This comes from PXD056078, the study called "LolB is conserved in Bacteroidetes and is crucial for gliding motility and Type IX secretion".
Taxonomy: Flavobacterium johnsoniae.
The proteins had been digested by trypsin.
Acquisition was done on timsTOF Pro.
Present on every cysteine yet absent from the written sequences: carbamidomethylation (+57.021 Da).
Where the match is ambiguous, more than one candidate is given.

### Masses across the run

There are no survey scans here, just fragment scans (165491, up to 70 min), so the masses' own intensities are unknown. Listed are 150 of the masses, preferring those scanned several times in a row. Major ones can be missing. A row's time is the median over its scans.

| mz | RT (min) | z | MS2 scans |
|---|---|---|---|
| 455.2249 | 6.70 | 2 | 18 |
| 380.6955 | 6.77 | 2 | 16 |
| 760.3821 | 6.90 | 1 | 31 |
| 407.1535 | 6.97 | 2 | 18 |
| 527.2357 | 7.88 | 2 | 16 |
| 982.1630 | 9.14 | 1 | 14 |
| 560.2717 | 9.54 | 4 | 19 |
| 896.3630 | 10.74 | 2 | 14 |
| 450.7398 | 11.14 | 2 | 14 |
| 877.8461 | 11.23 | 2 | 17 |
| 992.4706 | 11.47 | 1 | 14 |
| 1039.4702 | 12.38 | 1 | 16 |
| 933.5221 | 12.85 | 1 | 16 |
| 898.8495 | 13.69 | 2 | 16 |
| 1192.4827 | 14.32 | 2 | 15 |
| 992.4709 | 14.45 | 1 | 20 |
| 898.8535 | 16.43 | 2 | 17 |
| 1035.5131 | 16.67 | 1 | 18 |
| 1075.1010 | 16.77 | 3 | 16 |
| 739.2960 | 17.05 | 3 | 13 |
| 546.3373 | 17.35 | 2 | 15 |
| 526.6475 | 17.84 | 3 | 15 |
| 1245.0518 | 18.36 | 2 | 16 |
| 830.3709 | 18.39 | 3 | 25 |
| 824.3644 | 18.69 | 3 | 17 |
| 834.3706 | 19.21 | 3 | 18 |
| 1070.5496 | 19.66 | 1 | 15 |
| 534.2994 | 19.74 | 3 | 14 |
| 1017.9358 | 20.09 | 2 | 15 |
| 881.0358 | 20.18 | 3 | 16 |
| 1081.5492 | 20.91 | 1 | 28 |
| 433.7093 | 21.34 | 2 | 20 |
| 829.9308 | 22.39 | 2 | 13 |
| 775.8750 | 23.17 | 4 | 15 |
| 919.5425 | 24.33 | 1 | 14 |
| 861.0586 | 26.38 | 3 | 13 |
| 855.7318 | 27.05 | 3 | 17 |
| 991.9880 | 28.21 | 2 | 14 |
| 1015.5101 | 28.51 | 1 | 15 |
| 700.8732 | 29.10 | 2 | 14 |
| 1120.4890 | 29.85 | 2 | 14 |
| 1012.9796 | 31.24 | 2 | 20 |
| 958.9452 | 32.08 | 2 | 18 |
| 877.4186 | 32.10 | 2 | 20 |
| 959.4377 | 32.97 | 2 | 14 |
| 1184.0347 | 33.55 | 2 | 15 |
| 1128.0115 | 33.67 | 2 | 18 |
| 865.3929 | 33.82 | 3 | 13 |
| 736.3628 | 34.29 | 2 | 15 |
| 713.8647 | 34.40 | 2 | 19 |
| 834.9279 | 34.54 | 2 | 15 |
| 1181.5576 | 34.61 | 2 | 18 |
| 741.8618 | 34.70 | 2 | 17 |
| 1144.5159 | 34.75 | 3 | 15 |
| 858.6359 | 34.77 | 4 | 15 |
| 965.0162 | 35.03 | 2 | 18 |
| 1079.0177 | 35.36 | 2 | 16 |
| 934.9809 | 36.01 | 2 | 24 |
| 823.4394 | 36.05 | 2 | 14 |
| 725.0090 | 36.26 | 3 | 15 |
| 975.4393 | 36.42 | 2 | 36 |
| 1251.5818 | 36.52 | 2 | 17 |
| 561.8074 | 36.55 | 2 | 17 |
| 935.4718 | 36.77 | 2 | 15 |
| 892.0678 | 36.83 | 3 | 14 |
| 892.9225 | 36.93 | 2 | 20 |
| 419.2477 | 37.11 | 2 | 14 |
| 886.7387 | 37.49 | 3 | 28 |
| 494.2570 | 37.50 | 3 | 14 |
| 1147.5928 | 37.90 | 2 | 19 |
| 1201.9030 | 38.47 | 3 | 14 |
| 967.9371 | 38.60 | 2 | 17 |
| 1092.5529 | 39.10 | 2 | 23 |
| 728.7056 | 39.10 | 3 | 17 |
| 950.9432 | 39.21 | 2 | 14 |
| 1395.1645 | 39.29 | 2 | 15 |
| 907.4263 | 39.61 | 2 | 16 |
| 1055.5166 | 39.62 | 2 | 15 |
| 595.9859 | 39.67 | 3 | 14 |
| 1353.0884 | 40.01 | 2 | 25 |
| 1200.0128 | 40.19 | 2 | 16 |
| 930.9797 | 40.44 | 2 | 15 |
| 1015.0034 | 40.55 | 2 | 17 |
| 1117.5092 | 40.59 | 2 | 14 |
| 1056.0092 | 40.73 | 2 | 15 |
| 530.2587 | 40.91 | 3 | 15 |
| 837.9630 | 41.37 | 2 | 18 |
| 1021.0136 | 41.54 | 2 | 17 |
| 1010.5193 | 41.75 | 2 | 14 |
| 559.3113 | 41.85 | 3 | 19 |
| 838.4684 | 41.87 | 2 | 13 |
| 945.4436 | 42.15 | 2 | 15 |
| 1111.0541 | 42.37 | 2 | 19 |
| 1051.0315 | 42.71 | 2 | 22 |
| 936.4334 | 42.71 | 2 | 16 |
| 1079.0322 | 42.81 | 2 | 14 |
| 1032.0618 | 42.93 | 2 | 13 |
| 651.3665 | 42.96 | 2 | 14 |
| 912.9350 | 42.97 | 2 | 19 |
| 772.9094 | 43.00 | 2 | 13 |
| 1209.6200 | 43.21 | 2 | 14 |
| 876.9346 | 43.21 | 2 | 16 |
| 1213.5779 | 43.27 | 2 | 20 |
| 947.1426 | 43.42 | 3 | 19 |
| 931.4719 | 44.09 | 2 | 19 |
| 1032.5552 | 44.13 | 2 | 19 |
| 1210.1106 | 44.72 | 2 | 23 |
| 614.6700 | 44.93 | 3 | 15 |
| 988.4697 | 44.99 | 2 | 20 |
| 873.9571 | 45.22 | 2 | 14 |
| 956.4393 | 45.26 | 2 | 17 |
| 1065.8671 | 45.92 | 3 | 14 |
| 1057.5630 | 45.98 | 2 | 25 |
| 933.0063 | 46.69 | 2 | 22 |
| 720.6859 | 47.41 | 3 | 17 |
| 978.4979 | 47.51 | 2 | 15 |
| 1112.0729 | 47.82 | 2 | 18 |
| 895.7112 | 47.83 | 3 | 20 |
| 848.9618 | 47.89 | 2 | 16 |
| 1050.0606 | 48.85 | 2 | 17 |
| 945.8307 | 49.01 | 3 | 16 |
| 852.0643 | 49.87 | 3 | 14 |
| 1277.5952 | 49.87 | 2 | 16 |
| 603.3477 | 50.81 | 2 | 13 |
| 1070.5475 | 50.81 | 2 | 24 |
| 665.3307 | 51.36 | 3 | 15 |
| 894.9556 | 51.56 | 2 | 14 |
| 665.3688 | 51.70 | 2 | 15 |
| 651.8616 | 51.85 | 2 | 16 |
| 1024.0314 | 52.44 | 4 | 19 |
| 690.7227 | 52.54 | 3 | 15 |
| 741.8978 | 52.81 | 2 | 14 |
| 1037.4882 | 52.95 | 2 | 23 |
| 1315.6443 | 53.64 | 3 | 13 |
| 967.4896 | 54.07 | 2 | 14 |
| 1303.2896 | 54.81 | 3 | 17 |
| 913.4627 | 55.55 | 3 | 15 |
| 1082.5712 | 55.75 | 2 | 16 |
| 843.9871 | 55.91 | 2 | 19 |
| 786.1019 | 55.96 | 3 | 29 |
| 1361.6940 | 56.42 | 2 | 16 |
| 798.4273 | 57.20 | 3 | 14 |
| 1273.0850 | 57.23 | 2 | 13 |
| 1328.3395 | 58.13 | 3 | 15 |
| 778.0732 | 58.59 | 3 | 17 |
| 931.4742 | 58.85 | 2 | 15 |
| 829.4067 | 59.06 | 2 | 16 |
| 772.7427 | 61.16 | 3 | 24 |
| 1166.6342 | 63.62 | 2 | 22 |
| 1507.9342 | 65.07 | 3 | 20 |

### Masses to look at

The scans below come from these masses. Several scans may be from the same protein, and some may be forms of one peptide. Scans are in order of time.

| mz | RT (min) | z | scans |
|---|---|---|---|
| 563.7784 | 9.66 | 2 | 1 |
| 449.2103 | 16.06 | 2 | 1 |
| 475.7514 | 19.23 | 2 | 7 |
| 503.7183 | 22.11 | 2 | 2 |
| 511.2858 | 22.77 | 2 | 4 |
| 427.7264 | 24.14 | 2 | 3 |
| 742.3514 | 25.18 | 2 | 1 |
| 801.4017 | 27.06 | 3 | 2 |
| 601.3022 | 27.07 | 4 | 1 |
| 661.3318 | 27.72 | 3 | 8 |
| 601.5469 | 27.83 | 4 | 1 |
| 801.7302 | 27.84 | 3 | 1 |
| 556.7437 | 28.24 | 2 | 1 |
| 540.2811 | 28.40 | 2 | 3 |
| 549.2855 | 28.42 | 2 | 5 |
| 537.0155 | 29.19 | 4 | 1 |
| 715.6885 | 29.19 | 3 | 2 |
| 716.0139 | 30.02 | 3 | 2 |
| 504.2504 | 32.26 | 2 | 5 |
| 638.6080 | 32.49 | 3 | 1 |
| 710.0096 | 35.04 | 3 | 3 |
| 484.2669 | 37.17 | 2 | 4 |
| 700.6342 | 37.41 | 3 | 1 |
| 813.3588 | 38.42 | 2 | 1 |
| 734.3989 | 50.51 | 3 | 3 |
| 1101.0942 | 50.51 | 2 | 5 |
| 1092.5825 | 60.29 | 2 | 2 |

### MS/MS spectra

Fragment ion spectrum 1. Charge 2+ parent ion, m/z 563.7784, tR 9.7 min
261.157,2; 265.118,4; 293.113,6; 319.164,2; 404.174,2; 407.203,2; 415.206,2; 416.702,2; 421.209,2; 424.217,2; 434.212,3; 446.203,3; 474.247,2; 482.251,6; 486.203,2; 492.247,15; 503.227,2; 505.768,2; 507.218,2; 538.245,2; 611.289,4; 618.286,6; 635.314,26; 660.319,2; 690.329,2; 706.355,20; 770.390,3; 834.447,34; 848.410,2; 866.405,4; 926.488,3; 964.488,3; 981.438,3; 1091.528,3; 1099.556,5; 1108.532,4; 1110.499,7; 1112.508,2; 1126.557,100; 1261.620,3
Candidate sequences:
1) YEKAPNYNK [99%]
Labelled peaks:
y2: 261.157
y3: 424.217
y5: 635.314
y6: 706.355
y7: 834.447
y8++: 482.251
b2: 293.113
b3: 421.209
b4: 492.247
b7: 866.405
y5-NH3: 618.286
a2: 265.118
precursor: 1126.557
internal-APNY: 446.203

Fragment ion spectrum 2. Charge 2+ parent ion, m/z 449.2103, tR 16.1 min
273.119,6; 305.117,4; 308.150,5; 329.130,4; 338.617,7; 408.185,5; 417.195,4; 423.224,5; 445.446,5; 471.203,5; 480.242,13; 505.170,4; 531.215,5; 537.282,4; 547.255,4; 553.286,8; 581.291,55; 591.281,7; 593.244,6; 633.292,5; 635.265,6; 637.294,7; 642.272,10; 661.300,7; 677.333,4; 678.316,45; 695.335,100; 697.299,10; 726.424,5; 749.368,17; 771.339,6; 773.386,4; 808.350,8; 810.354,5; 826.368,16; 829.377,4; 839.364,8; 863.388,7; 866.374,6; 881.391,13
Candidate sequences:
1) AMNTGFEK [99%]
Labelled peaks:
y3: 423.224
y4: 480.242
y5: 581.291
y6: 695.335
y7: 826.368
y6-H2O: 677.333
y6-NH3: 678.316
y7-H2O: 808.350
internal-NTG: 273.119

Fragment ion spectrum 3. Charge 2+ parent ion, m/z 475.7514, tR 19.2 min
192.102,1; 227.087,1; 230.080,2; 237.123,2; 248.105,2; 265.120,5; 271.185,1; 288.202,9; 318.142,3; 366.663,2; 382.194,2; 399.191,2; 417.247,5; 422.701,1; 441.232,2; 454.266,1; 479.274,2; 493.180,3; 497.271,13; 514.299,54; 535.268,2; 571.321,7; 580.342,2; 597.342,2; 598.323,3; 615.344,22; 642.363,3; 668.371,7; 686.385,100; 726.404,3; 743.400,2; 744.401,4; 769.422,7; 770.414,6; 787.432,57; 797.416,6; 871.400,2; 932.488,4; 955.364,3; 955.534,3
Candidate sequences:
1) YTATPEIR [99%]
Labelled peaks:
y2: 288.202
y3: 417.247
y4: 514.299
y5: 615.344
y6: 686.385
y7: 787.432
b2: 265.120
y4-NH3: 497.271
y5-H2O: 597.342
y5-NH3: 598.323
y6-H2O: 668.371
y7-H2O: 769.422
y7-NH3: 770.414
b3-H2O: 318.142
a2: 237.123
internal-ATPE: 399.191
internal-TPEI: 441.232

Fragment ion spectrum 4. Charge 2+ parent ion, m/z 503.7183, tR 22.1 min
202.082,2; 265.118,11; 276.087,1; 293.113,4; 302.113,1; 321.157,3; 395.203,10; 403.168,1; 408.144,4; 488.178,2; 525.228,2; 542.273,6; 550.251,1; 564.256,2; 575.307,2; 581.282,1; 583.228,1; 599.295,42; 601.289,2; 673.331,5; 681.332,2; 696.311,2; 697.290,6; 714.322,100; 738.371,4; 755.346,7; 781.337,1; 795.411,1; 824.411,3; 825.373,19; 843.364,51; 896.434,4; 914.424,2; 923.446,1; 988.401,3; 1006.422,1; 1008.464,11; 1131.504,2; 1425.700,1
Candidate sequences:
1) YEDGFGYR [99%]
Labelled peaks:
y3: 395.203
y4: 542.273
y5: 599.295
y6: 714.322
y7: 843.364
b2: 293.113
b3: 408.144
y2-NH3: 321.157
y6-H2O: 696.311
y6-NH3: 697.290
a2: 265.118
precursor: 1006.422

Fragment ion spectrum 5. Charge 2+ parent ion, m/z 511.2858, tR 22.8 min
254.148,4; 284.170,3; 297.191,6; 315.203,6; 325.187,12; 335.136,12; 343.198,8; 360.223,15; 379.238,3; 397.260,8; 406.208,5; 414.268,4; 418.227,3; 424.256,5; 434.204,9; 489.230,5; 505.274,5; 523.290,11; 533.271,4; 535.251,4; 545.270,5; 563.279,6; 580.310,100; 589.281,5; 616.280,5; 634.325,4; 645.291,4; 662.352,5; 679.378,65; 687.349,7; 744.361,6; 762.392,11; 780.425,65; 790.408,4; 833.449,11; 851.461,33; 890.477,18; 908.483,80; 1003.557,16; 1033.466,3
Candidate sequences:
1) LGATVGYNVK [99%]
Labelled peaks:
y3: 360.223
y4: 523.290
y5: 580.310
y6: 679.378
y7: 780.425
y8: 851.461
y9: 908.483
b4: 343.198
b7: 662.352
y4-H2O: 505.274
y5-NH3: 563.279
y8-H2O: 833.449
y9-H2O: 890.477
b4-H2O: 325.187
b5-H2O: 424.256
a4: 315.203
internal-GYN: 335.136
internal-VGYN: 434.204

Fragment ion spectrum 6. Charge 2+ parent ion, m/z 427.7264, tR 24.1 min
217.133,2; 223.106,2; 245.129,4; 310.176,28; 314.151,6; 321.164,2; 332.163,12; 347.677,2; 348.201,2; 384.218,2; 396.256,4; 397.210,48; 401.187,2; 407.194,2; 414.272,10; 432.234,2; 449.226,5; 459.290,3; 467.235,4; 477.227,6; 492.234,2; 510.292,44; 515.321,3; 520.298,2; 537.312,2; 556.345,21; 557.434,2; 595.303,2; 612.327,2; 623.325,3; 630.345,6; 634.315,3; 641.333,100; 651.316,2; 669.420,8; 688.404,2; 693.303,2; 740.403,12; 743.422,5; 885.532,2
Candidate sequences:
1) GGVMISYK [99%]
Labelled peaks:
y2: 310.176
y3: 397.210
y4: 510.292
y5: 641.333
y6: 740.403
y5-H2O: 623.325
internal-MIS-H2O: 314.151
internal-MIS: 332.163

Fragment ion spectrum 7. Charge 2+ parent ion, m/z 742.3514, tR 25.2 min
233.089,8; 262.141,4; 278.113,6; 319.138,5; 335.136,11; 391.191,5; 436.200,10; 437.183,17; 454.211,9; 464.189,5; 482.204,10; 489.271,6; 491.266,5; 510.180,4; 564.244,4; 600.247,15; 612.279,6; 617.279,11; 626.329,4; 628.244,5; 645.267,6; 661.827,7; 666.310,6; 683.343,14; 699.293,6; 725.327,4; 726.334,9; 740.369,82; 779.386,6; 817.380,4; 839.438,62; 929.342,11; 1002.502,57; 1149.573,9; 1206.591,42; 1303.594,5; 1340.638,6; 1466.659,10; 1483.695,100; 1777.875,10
Candidate sequences:
1) YNGFYVGGHVGADK [99%]
Labelled peaks:
y2: 262.141
y5: 489.271
y6: 626.329
y7: 683.343
y8: 740.369
y9: 839.438
y10: 1002.502
y11: 1149.573
y12: 1206.591
b2: 278.113
b3: 335.136
b4: 482.204
b5: 645.267
y13-NH3: 1303.594
b4-H2O: 464.189
b5-NH3: 628.244
b6-H2O: 726.334
a4: 454.211
precursor: 1483.695
internal-NGF: 319.138

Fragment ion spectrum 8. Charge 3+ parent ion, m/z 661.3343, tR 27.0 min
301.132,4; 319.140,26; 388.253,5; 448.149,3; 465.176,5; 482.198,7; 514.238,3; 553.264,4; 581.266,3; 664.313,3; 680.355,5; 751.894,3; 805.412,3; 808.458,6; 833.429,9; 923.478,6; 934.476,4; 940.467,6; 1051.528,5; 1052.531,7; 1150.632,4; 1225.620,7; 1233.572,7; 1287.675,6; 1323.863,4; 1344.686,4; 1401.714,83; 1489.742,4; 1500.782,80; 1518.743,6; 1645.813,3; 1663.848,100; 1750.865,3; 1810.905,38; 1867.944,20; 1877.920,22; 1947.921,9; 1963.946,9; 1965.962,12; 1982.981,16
Candidate sequences:
1) NGFYVGGHVGADKYELQK [99%]
Labelled peaks:
y3: 388.253
y5: 680.355
y6: 808.458
y7: 923.478
y9: 1051.528
y10: 1150.632
y11: 1287.675
y12: 1344.686
y13: 1401.714
y14: 1500.782
y15: 1663.848
y16: 1810.905
y17: 1867.944
y17++: 934.476
b3: 319.140
b4: 482.198
b5: 581.266
y15-H2O: 1645.813
b3-H2O: 301.132
b4-NH3: 465.176

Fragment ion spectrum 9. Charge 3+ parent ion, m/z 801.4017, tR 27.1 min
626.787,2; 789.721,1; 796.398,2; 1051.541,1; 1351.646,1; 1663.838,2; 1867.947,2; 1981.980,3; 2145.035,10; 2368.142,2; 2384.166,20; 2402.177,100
Compared with scan 8, the neutral mass is about 420.20 Da heavier. Recurring here: that scan's y9, y15 and y17.
Candidate sequences:
1) EKYNGFYVGGHVGADKYELQK [90%]
Labelled peaks:
y9: 1051.541
y15: 1663.838
y17: 1867.947
y18: 1981.980
y19: 2145.035
b11++: 626.787
b12: 1351.646
precursor: 2402.177

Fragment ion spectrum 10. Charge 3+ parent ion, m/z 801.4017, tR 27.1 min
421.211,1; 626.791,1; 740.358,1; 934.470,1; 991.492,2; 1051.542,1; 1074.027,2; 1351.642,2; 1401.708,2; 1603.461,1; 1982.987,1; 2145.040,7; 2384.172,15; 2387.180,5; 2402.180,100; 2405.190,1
The same precursor as scan 9 and at about the same time. The peaks in common include that scan's b11++, b12, y9 and y19.
Candidate sequences:
1) EKYNGFYVGGHVGADKYELQK [90%]
Labelled peaks:
y9: 1051.542
y13: 1401.708
y17++: 934.470
y18++: 991.492
y19: 2145.040
b3: 421.211
b11++: 626.791
b12: 1351.642
b14++: 740.358
precursor: 2402.180

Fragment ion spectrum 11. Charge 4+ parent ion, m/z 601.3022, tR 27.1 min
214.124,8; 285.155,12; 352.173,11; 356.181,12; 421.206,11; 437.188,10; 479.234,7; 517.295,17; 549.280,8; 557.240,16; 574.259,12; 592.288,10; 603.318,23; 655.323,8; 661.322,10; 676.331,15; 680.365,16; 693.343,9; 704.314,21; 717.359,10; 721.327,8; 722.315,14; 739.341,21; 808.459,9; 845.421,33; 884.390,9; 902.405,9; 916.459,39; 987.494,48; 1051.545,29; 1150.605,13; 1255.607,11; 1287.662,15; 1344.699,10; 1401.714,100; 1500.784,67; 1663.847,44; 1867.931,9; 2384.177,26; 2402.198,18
Same neutral mass as scan 9, in a different charge state and at about the same time. The peaks in common include scan 9's y9, y15 and y17.
Candidate sequences:
1) EKYNGFYVGGHVGADKYELQK [99%]
Labelled peaks:
y4: 517.295
y5: 680.365
y6: 808.459
y9: 1051.545
y10: 1150.605
y11: 1287.662
y12: 1344.699
y13: 1401.714
y14: 1500.784
y15: 1663.847
y17: 1867.931
y18+++: 661.322
b3: 421.206
b6: 739.341
b7: 902.405
b12++: 676.331
b5-H2O: 574.259
b6-H2O: 721.327
b6-NH3: 722.315
b7-H2O: 884.390

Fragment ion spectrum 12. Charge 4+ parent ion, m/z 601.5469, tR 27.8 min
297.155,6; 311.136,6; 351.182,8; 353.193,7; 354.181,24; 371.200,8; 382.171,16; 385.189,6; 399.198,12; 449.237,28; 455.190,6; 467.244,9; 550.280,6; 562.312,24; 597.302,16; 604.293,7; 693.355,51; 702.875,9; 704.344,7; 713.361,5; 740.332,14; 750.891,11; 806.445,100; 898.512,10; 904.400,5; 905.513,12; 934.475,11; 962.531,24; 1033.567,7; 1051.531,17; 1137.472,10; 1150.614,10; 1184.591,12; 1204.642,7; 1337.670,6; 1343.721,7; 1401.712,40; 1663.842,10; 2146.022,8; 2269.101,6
Compared with scan 9, this peptide measures about 0.98 Da heavier. The peaks in common include scan 9's y9 and y15. Moved by the same mass: scan 9's y19 to 2146.022.
Candidate sequences:
1) EKYN[+0.9840]GFYVGGHVGADKYELQK [80%]
Labelled peaks:
y9: 1051.531
y9+++: 351.182
y10: 1150.614
y13: 1401.712
y14++: 750.891
y15: 1663.842
y17++: 934.475
y19: 2146.022
b6: 740.332

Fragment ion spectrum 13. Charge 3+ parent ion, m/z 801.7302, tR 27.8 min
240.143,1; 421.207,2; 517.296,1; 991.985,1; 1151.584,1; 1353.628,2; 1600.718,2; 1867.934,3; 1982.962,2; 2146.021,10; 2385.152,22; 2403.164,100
Candidate sequences:
1) EKYN[+0.9840]GFYVGGHVGADKYELQK [45%]
Labelled peaks:
y4: 517.296
y17: 1867.934
y18: 1982.962
y18++: 991.985
y19: 2146.021
b3: 421.207
precursor: 2403.164

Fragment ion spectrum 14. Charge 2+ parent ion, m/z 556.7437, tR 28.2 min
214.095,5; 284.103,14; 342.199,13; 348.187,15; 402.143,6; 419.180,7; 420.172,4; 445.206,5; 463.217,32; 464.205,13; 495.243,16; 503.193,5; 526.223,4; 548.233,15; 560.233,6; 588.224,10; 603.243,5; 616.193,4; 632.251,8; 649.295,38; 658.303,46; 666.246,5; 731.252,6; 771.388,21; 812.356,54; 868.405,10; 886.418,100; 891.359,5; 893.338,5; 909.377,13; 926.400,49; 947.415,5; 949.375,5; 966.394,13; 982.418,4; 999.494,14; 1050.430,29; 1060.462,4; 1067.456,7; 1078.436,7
Candidate sequences:
1) WNYWDSNK [99%]
Labelled peaks:
y3: 348.187
y4: 463.217
y5: 649.295
y6: 812.356
y7: 926.400
y4-H2O: 445.206
y7-NH3: 909.377
b2-NH3: 284.103
precursor-NH3++: 548.233
Apparently also in the isolation window: LIDIYSSSSK (2+), giving y5 495.243, y6 658.303, y7 771.388, y8 886.418, y9 999.494

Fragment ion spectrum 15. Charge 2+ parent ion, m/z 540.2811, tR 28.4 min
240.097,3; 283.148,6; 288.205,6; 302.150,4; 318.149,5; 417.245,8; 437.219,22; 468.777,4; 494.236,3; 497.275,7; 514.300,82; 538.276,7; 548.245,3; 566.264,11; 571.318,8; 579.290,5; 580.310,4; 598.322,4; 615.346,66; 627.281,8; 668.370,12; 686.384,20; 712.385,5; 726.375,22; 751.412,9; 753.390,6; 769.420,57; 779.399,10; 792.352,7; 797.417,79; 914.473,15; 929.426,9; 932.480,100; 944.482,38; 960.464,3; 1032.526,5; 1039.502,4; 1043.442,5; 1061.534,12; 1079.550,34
Compared with scan 3, the neutral mass is about 129.06 Da heavier. The peaks in common include scan 3's y2, y3, y4, y5 and y6.
Candidate sequences:
1) FYT[-18.0106]ATPEIR [90%]
Labelled peaks:
y2: 288.205
y3: 417.245
y4: 514.300
y5: 615.346
y6: 686.384
y7: 769.420
y8: 932.480
b5: 566.264
b7: 792.352
y4-NH3: 497.275
y5-NH3: 598.322
y6-H2O: 668.370
y7-H2O: 751.412
y8-H2O: 914.473
b5-H2O: 548.245
a2: 283.148
precursor: 1079.550

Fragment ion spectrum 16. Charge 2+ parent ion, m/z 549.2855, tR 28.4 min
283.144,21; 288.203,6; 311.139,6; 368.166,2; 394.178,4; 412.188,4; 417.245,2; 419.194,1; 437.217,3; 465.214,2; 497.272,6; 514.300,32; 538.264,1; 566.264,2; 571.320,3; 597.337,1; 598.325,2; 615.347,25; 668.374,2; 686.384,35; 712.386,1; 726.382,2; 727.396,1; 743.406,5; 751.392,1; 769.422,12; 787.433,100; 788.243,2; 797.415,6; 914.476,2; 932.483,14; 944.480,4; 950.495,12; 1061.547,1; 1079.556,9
Relative to scan 15, this peptide measures about 18.01 Da heavier. Shared peaks include scan 15's y2, y3, y4, y5 and y6. Shifted by that mass: scan 15's y7 to 787.433, y8 to 950.495.
Candidate sequences:
1) FYTATPEIR [99%]
Labelled peaks:
y2: 288.203
y3: 417.245
y4: 514.300
y5: 615.347
y6: 686.384
y7: 787.433
y8: 950.495
b2: 311.139
b3: 412.188
y4-NH3: 497.272
y5-H2O: 597.337
y5-NH3: 598.325
y6-H2O: 668.374
y7-H2O: 769.422
y8-H2O: 932.483
b3-H2O: 394.178
b4-H2O: 465.214
b5-H2O: 566.264
a2: 283.144

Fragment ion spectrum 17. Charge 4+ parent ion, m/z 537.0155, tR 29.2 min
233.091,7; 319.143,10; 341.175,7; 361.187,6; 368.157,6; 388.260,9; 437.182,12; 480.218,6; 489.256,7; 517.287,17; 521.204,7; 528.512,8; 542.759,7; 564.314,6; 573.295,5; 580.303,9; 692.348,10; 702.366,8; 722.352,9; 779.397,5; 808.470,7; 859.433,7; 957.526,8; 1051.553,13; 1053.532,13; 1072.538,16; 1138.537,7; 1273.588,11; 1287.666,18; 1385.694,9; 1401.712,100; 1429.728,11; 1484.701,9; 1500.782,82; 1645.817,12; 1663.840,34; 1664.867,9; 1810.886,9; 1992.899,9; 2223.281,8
Relative to scan 8, this peptide measures about 163.05 Da heavier. Shared peaks include that scan's y3, y6, y11, y13, y14, y15 and y16.
Candidate sequences:
1) YNGFYVGGHVGADKYELQK [90%]
Labelled peaks:
y3: 388.260
y6: 808.470
y9: 1051.553
y11: 1287.666
y13: 1401.712
y14: 1500.782
y15: 1663.840
y16: 1810.886
y8-NH3++: 489.256
y13-H2O++: 692.348
y15-H2O: 1645.817
internal-NGF: 319.143

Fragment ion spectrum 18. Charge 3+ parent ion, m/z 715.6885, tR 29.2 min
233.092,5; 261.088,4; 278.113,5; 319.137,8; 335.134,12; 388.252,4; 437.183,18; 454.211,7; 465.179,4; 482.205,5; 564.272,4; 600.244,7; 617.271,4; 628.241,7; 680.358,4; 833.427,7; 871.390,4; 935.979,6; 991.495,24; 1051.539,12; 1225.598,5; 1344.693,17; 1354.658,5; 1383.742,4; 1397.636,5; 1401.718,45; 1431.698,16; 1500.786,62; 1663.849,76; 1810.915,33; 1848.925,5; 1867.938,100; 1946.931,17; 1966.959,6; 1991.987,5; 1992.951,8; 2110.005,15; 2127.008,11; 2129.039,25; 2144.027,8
Same neutral mass as scan 17, in a different charge state and at about the same time. The peaks in common include scan 17's y3, y9, y13, y14, y15 and y16.
Candidate sequences:
1) YNGFYVGGHVGADKYELQK [99%]
Labelled peaks:
y3: 388.252
y5: 680.358
y9: 1051.539
y12: 1344.693
y13: 1401.718
y14: 1500.786
y15: 1663.849
y16: 1810.915
y17: 1867.938
y18++: 991.495
b2: 278.113
b3: 335.134
b4: 482.205
b2-NH3: 261.088
b4-NH3: 465.179
b5-NH3: 628.241
a4: 454.211

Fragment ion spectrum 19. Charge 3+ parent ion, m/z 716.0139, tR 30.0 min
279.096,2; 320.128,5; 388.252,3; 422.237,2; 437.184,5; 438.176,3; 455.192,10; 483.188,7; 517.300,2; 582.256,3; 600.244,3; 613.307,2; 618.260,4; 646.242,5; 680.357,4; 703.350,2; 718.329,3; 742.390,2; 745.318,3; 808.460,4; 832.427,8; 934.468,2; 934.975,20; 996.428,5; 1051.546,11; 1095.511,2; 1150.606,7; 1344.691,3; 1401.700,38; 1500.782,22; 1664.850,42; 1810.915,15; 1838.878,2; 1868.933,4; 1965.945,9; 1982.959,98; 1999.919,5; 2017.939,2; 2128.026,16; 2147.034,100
Against scan 18, the neutral mass is about 0.98 Da heavier. Shared peaks include that scan's y3, y5, y9, y12, y13, y14 and y16. Moved by the same mass: that scan's b2 to 279.096, b4 to 483.188.
Candidate sequences:
1) YN[+0.9840]GFYVGGHVGADKYELQK [98%]
Labelled peaks:
y3: 388.252
y4: 517.300
y5: 680.357
y6: 808.460
y9: 1051.546
y10: 1150.606
y12: 1344.691
y13: 1401.700
y14: 1500.782
y15++: 832.427
y16: 1810.915
y17++: 934.468
y18: 1982.959
b2: 279.096
b4: 483.188
b5: 646.242
b6: 745.318
b9: 996.428
b10: 1095.511
b18: 1999.919
y14-NH3++: 742.390
y18-NH3: 1965.945
a4: 455.192
a5: 618.260

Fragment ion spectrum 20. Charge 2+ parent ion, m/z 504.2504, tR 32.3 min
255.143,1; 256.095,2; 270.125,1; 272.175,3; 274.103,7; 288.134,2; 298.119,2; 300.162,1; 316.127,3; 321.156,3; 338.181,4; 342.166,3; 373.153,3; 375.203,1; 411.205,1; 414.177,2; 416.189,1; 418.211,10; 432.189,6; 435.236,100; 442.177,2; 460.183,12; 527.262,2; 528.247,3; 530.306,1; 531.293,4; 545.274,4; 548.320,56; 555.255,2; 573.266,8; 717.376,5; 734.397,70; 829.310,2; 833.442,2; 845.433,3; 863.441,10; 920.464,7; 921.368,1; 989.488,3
Candidate sequences:
1) SGEWLPYR [99%]
Labelled peaks:
y2: 338.181
y3: 435.236
y4: 548.320
y5: 734.397
y6: 863.441
y7: 920.464
b3: 274.103
b4: 460.183
b5: 573.266
y2-NH3: 321.156
y3-NH3: 418.211
y4-H2O: 530.306
y4-NH3: 531.293
y5-NH3: 717.376
y6-H2O: 845.433
b3-H2O: 256.095
b4-H2O: 442.177
b5-H2O: 555.255
a4: 432.189
a5: 545.274
internal-EW-CO: 288.134
internal-EW-H2O: 298.119
internal-EW: 316.127
internal-GEW: 373.153

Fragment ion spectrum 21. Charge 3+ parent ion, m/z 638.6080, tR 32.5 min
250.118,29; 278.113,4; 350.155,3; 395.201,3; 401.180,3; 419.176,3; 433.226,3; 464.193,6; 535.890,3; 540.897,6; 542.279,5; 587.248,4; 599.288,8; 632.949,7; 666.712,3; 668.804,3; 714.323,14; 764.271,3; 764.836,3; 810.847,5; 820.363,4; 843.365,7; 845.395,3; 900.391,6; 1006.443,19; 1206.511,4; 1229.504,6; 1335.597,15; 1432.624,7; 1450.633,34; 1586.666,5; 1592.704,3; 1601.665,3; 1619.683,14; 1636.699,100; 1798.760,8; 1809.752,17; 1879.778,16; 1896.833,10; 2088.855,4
Relative to scan 4, the neutral mass is about 907.38 Da heavier. Recurring here: scan 4's y3, y4, y5, y6 and y7.
Candidate sequences:
1) NYWDSNKYEDGFGYR [99%]
Labelled peaks:
y3: 395.201
y4: 542.279
y5: 599.288
y6: 714.323
y7: 843.365
y8: 1006.443
y11: 1335.597
y12: 1450.633
y13: 1636.699
y14++: 900.391
b2: 278.113
b3: 464.193
y12-H2O: 1432.624
y13-NH3: 1619.683
a2: 250.118

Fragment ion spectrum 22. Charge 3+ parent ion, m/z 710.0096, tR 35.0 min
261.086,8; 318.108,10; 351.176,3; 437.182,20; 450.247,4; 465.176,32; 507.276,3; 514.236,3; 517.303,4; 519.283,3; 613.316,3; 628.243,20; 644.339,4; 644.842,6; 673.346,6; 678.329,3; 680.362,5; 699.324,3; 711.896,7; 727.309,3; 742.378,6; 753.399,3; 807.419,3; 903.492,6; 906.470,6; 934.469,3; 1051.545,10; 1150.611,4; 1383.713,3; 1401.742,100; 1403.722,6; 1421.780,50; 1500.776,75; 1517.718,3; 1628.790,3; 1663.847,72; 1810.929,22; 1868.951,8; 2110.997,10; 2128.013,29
Compared with scan 17, this peptide measures about 17.03 Da lighter. Shared peaks include scan 17's y9, y14 and y15.
Candidate sequences:
1) YN[-17.0265]GFYVGGHVGADKYELQK [75%]
Labelled peaks:
y4: 517.303
y5: 680.362
y9: 1051.545
y10: 1150.611
y11++: 644.339
y14: 1500.776
y15: 1663.847
y16: 1810.929
y17++: 934.469
b2: 261.086
b3: 318.108
b4: 465.176
b5: 628.243
b6: 727.309
y7-NH3: 906.470
y13-H2O: 1383.713
y14-NH3++: 742.378
a4: 437.182
precursor: 2128.013
internal-VGGH: 351.176
y11++ iso1: 644.842

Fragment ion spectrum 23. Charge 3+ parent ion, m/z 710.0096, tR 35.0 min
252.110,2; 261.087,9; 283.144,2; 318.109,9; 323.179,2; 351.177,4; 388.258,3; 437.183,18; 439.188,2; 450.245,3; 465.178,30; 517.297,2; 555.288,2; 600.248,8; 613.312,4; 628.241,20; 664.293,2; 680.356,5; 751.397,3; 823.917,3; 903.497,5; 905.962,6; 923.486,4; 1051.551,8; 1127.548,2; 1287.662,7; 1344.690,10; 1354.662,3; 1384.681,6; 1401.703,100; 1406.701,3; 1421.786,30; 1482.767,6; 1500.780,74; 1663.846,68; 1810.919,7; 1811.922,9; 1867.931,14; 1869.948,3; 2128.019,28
Compared with scan 17, this peptide measures about 17.03 Da lighter. The peaks in common include scan 17's y3, y9, y11, y13, y14, y15 and y16.
Candidate sequences:
1) YN[-17.0265]GFYVGGHVGADKYELQK [70%]
Labelled peaks:
y3: 388.258
y4: 517.297
y5: 680.356
y7: 923.486
y9: 1051.551
y11: 1287.662
y12: 1344.690
y13: 1401.703
y14: 1500.780
y15: 1663.846
y16: 1810.919
y16++: 905.962
y17: 1867.931
b2: 261.087
b3: 318.109
b4: 465.178
b5: 628.241
y13-NH3: 1384.681
y14-H2O: 1482.767
y15-NH3++: 823.917
a4: 437.183
a5: 600.248
precursor: 2128.019
internal-GGH: 252.110
internal-VGGH: 351.177
y16 iso1: 1811.922

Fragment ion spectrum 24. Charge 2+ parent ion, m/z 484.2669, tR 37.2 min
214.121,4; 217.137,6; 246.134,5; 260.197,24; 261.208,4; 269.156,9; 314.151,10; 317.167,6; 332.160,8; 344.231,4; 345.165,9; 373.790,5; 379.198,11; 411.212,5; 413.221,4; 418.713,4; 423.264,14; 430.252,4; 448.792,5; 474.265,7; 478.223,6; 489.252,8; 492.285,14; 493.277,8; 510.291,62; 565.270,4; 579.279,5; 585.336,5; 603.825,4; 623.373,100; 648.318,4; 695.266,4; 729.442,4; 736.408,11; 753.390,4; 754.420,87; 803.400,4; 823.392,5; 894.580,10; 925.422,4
Relative to scan 6, this peptide measures about 113.08 Da heavier. Moved by the same mass: scan 6's y2 to 423.264 (y3 here), y3 to 510.291 (y4 here), y4 to 623.373 (y5 here), y5 to 754.420 (y6 here).
Candidate sequences:
1) GGVMISYKL [99%]
Labelled peaks:
y2: 260.197
y3: 423.264
y4: 510.291
y5: 623.373
y6: 754.420
b3: 214.121
b4: 345.165
b8++: 418.713
y4-H2O: 492.285
y6-H2O: 736.408
a4: 317.167
internal-SYK: 379.198

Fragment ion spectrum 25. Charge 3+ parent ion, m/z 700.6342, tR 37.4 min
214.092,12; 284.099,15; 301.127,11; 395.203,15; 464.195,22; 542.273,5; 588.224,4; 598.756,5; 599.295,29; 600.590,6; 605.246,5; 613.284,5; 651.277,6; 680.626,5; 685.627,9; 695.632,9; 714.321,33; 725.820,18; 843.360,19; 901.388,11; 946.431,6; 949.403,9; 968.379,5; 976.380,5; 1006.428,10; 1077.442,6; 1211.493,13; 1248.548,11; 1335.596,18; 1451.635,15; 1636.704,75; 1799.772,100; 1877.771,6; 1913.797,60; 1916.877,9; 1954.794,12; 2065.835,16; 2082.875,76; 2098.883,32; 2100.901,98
Compared with scan 21, this peptide measures about 186.08 Da heavier. Shared peaks include that scan's y3, y4, y5, y6, y7, y8, y11 and y13. Moved by the same mass: that scan's b2 to 464.195 (b3 here).
Candidate sequences:
1) WNYWDSNKYEDGFGYR [99%]
Labelled peaks:
y3: 395.203
y4: 542.273
y5: 599.295
y6: 714.321
y7: 843.360
y8: 1006.428
y10: 1248.548
y11: 1335.596
y12++: 725.820
y13: 1636.704
y14: 1799.772
y14+++: 600.590
y15: 1913.797
b2: 301.127
b3: 464.195
b2-NH3: 284.099
b8-NH3: 1077.442

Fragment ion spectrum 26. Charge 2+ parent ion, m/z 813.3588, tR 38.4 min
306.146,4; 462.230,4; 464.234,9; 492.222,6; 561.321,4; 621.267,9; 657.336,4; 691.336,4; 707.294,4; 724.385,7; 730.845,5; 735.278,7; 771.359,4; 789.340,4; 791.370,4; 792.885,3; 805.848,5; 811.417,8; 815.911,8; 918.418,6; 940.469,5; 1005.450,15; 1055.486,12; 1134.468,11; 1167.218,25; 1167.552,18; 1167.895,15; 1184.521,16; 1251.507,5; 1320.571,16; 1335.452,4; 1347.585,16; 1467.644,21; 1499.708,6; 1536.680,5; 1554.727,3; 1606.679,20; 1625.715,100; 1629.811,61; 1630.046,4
Candidate sequences:
1) ASFWESFDGHSPMK [99%]
Labelled peaks:
y8: 918.418
y9: 1005.450
y11: 1320.571
y12: 1467.644
b3: 306.146
b4: 492.222
b5: 621.267
b11: 1251.507
y13-H2O: 1536.680
a4: 464.234
precursor: 1625.715

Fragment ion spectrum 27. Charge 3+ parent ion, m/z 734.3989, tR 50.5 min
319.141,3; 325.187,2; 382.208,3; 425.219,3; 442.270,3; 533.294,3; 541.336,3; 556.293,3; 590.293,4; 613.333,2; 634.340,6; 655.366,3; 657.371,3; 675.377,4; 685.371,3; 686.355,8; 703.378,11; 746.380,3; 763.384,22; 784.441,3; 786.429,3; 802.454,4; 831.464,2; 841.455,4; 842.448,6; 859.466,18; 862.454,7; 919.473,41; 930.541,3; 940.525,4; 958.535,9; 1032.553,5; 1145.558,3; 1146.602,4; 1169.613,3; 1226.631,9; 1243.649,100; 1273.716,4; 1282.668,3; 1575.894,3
Candidate sequences:
1) FNGVTALVGVPNIGVETSIGEK [99%]
Labelled peaks:
y5: 533.294
y6: 634.340
y7: 763.384
y8: 862.454
y9: 919.473
y10: 1032.553
y11: 1146.602
y12: 1243.649
b3: 319.141
b6: 590.293
b7: 703.378
b8: 802.454
b9: 859.466
b10: 958.535
y12-NH3: 1226.631
b7-H2O: 685.371
b7-NH3: 686.355
b8-H2O: 784.441
b9-H2O: 841.455
b9-NH3: 842.448
b10-H2O: 940.525
a10: 930.541
internal-PNI: 325.187
internal-PNIG: 382.208

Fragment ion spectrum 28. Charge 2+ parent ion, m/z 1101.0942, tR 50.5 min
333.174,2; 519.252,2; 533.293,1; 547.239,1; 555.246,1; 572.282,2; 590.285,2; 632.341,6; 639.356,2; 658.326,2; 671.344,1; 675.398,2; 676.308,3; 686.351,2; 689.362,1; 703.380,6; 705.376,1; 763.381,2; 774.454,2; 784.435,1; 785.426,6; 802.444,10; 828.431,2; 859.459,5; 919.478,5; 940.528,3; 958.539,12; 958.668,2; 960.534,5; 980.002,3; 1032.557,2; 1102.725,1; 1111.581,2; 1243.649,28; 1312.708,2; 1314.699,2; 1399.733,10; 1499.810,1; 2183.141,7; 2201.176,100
The same neutral mass as scan 27, in a different charge state and at about the same time. Shared peaks include that scan's b8, b9, b10, y5, y7, y9, y10 and y12.
Candidate sequences:
1) FNGVTALVGVPNIGVETSIGEK [99%]
Labelled peaks:
y3: 333.174
y5: 533.293
y7: 763.381
y9: 919.478
y10: 1032.557
y12: 1243.649
y14: 1399.733
b5: 519.252
b6: 590.285
b7: 703.380
b8: 802.444
b9: 859.459
b10: 958.539
b6-H2O: 572.282
b7-NH3: 686.351
b8-H2O: 784.435
b8-NH3: 785.426
b10-H2O: 940.528
a8: 774.454
precursor: 2201.176

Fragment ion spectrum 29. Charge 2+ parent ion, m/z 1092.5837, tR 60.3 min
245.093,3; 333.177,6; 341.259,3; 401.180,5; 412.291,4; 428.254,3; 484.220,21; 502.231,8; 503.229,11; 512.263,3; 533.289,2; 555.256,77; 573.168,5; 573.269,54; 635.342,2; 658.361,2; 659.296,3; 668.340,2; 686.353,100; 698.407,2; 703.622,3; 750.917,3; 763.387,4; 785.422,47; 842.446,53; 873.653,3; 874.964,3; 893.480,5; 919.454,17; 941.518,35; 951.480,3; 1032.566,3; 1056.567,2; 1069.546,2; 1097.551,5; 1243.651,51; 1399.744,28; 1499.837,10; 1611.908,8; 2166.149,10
Relative to scan 28, this peptide measures about 17.02 Da lighter. Recurring here: that scan's y3, y5, y7, y10, y12 and y14. Shifted by that mass: that scan's b5 to 502.231, b6 to 573.269, b7 to 686.353, b8 to 785.422, b9 to 842.446.
Candidate sequences:
1) FN[-17.0265]GVTALVGVPNIGVETSIGEK [70%]
Labelled peaks:
y3: 333.177
y5: 533.289
y7: 763.387
y10: 1032.566
y12: 1243.651
y14: 1399.744
y16: 1611.908
b2: 245.093
b4: 401.180
b5: 502.231
b6: 573.269
b7: 686.353
b8: 785.422
b9: 842.446
b10: 941.518
y4-H2O: 428.254
b5-H2O: 484.220
b6-H2O: 555.256
b7-H2O: 668.340
a7: 658.361

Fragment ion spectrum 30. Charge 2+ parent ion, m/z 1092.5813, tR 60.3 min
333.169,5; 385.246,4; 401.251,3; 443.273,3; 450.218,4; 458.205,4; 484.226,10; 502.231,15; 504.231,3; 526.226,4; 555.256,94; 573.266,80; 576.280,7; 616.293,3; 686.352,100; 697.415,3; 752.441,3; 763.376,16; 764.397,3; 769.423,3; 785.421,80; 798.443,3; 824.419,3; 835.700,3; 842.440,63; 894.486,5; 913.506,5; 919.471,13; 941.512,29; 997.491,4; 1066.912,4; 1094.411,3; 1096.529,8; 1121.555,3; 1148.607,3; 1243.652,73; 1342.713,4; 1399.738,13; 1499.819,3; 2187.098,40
Candidate sequences:
1) FN[-17.0265]GVTALVGVPNIGVETSIGEK [35%]
Labelled peaks:
y7: 763.376
y9: 919.471
y12: 1243.652
y13: 1342.713
y14: 1399.738
b5: 502.231
b6: 573.266
b7: 686.352
b8: 785.421
b9: 842.440
b10: 941.512
b5-H2O: 484.226
b6-H2O: 555.256
b9-H2O: 824.419
internal-VTAL: 385.246

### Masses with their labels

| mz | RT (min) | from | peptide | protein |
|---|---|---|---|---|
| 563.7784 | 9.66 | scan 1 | YEKAPNYNK | DUF3575 domain-containing protein (A5FEB5) |
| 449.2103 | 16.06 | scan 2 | AMNTGFEK | Chalcone isomerase-like (A0A1M7D2B4) |
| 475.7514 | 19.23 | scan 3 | YTATPEIR | DUF3575 domain-containing protein (A5FEB5) |
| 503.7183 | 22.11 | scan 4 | YEDGFGYR | DUF3575 domain-containing protein (A5FEB5) |
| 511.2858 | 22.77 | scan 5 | LGATVGYNVK | DUF3575 domain-containing protein (A5FEB5) |
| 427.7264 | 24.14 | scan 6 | GGVMISYK | DUF3575 domain-containing protein (A5FEB5) |
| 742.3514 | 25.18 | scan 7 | YNGFYVGGHVGADK | DUF3575 domain-containing protein (A5FEB5) |
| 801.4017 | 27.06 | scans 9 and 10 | EKYNGFYVGGHVGADKYELQK | DUF3575 domain-containing protein (A5FEB5) |
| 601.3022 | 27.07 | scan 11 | EKYNGFYVGGHVGADKYELQK | DUF3575 domain-containing protein (A5FEB5) |
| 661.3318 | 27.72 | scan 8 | NGFYVGGHVGADKYELQK | DUF3575 domain-containing protein (A5FEB5) |
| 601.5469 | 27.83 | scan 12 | EKYN[+0.9840]GFYVGGHVGADKYELQK (uncertain) | DUF3575 domain-containing protein (A5FEB5), if the peptide is right |
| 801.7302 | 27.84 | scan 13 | EKYN[+0.9840]GFYVGGHVGADKYELQK (only a guess) | DUF3575 domain-containing protein (A5FEB5), if the peptide is right |
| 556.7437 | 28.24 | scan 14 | WNYWDSNK | DUF3575 domain-containing protein (A5FEB5) |
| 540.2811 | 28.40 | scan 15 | FYT[-18.0106]ATPEIR | DUF3575 domain-containing protein (A5FEB5) |
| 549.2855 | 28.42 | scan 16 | FYTATPEIR | DUF3575 domain-containing protein (A5FEB5) |
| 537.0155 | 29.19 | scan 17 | YNGFYVGGHVGADKYELQK | DUF3575 domain-containing protein (A5FEB5) |
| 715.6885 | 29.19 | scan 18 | YNGFYVGGHVGADKYELQK | DUF3575 domain-containing protein (A5FEB5) |
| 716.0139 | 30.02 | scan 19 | YN[+0.9840]GFYVGGHVGADKYELQK | DUF3575 domain-containing protein (A5FEB5) |
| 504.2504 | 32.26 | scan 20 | SGEWLPYR | DUF3575 domain-containing protein (A5FEB5) |
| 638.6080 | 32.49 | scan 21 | NYWDSNKYEDGFGYR | DUF3575 domain-containing protein (A5FEB5) |
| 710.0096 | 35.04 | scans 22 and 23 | YN[-17.0265]GFYVGGHVGADKYELQK (uncertain) | DUF3575 domain-containing protein (A5FEB5), if the peptide is right |
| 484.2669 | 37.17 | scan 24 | GGVMISYKL | DUF3575 domain-containing protein (A5FEB5) |
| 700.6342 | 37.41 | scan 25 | WNYWDSNKYEDGFGYR | DUF3575 domain-containing protein (A5FEB5) |
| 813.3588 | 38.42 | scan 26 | ASFWESFDGHSPMK | DUF3575 domain-containing protein (A5FEB5) |
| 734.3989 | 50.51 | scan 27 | FNGVTALVGVPNIGVETSIGEK | DUF3575 domain-containing protein (A5FEB5) |
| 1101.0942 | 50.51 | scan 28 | FNGVTALVGVPNIGVETSIGEK | DUF3575 domain-containing protein (A5FEB5) |
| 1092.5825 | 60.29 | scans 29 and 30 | FN[-17.0265]GVTALVGVPNIGVETSIGEK (uncertain) | DUF3575 domain-containing protein (A5FEB5), if the peptide is right |

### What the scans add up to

- Scans 1, 3, 4, 5, 6, 7, 8, 9, 10, 11, 14, 15, 16, 17, 18, 19, 20, 21, 24, 25, 26, 27 and 28: 17 peptides of DUF3575 domain-containing protein (Fjoh_3440, A5FEB5). These scans cover residues 24-45, 54-76, 81-127 and 159-184 of its 184 residues. Scans 12, 13, 22, 23, 29 and 30 may belong here too.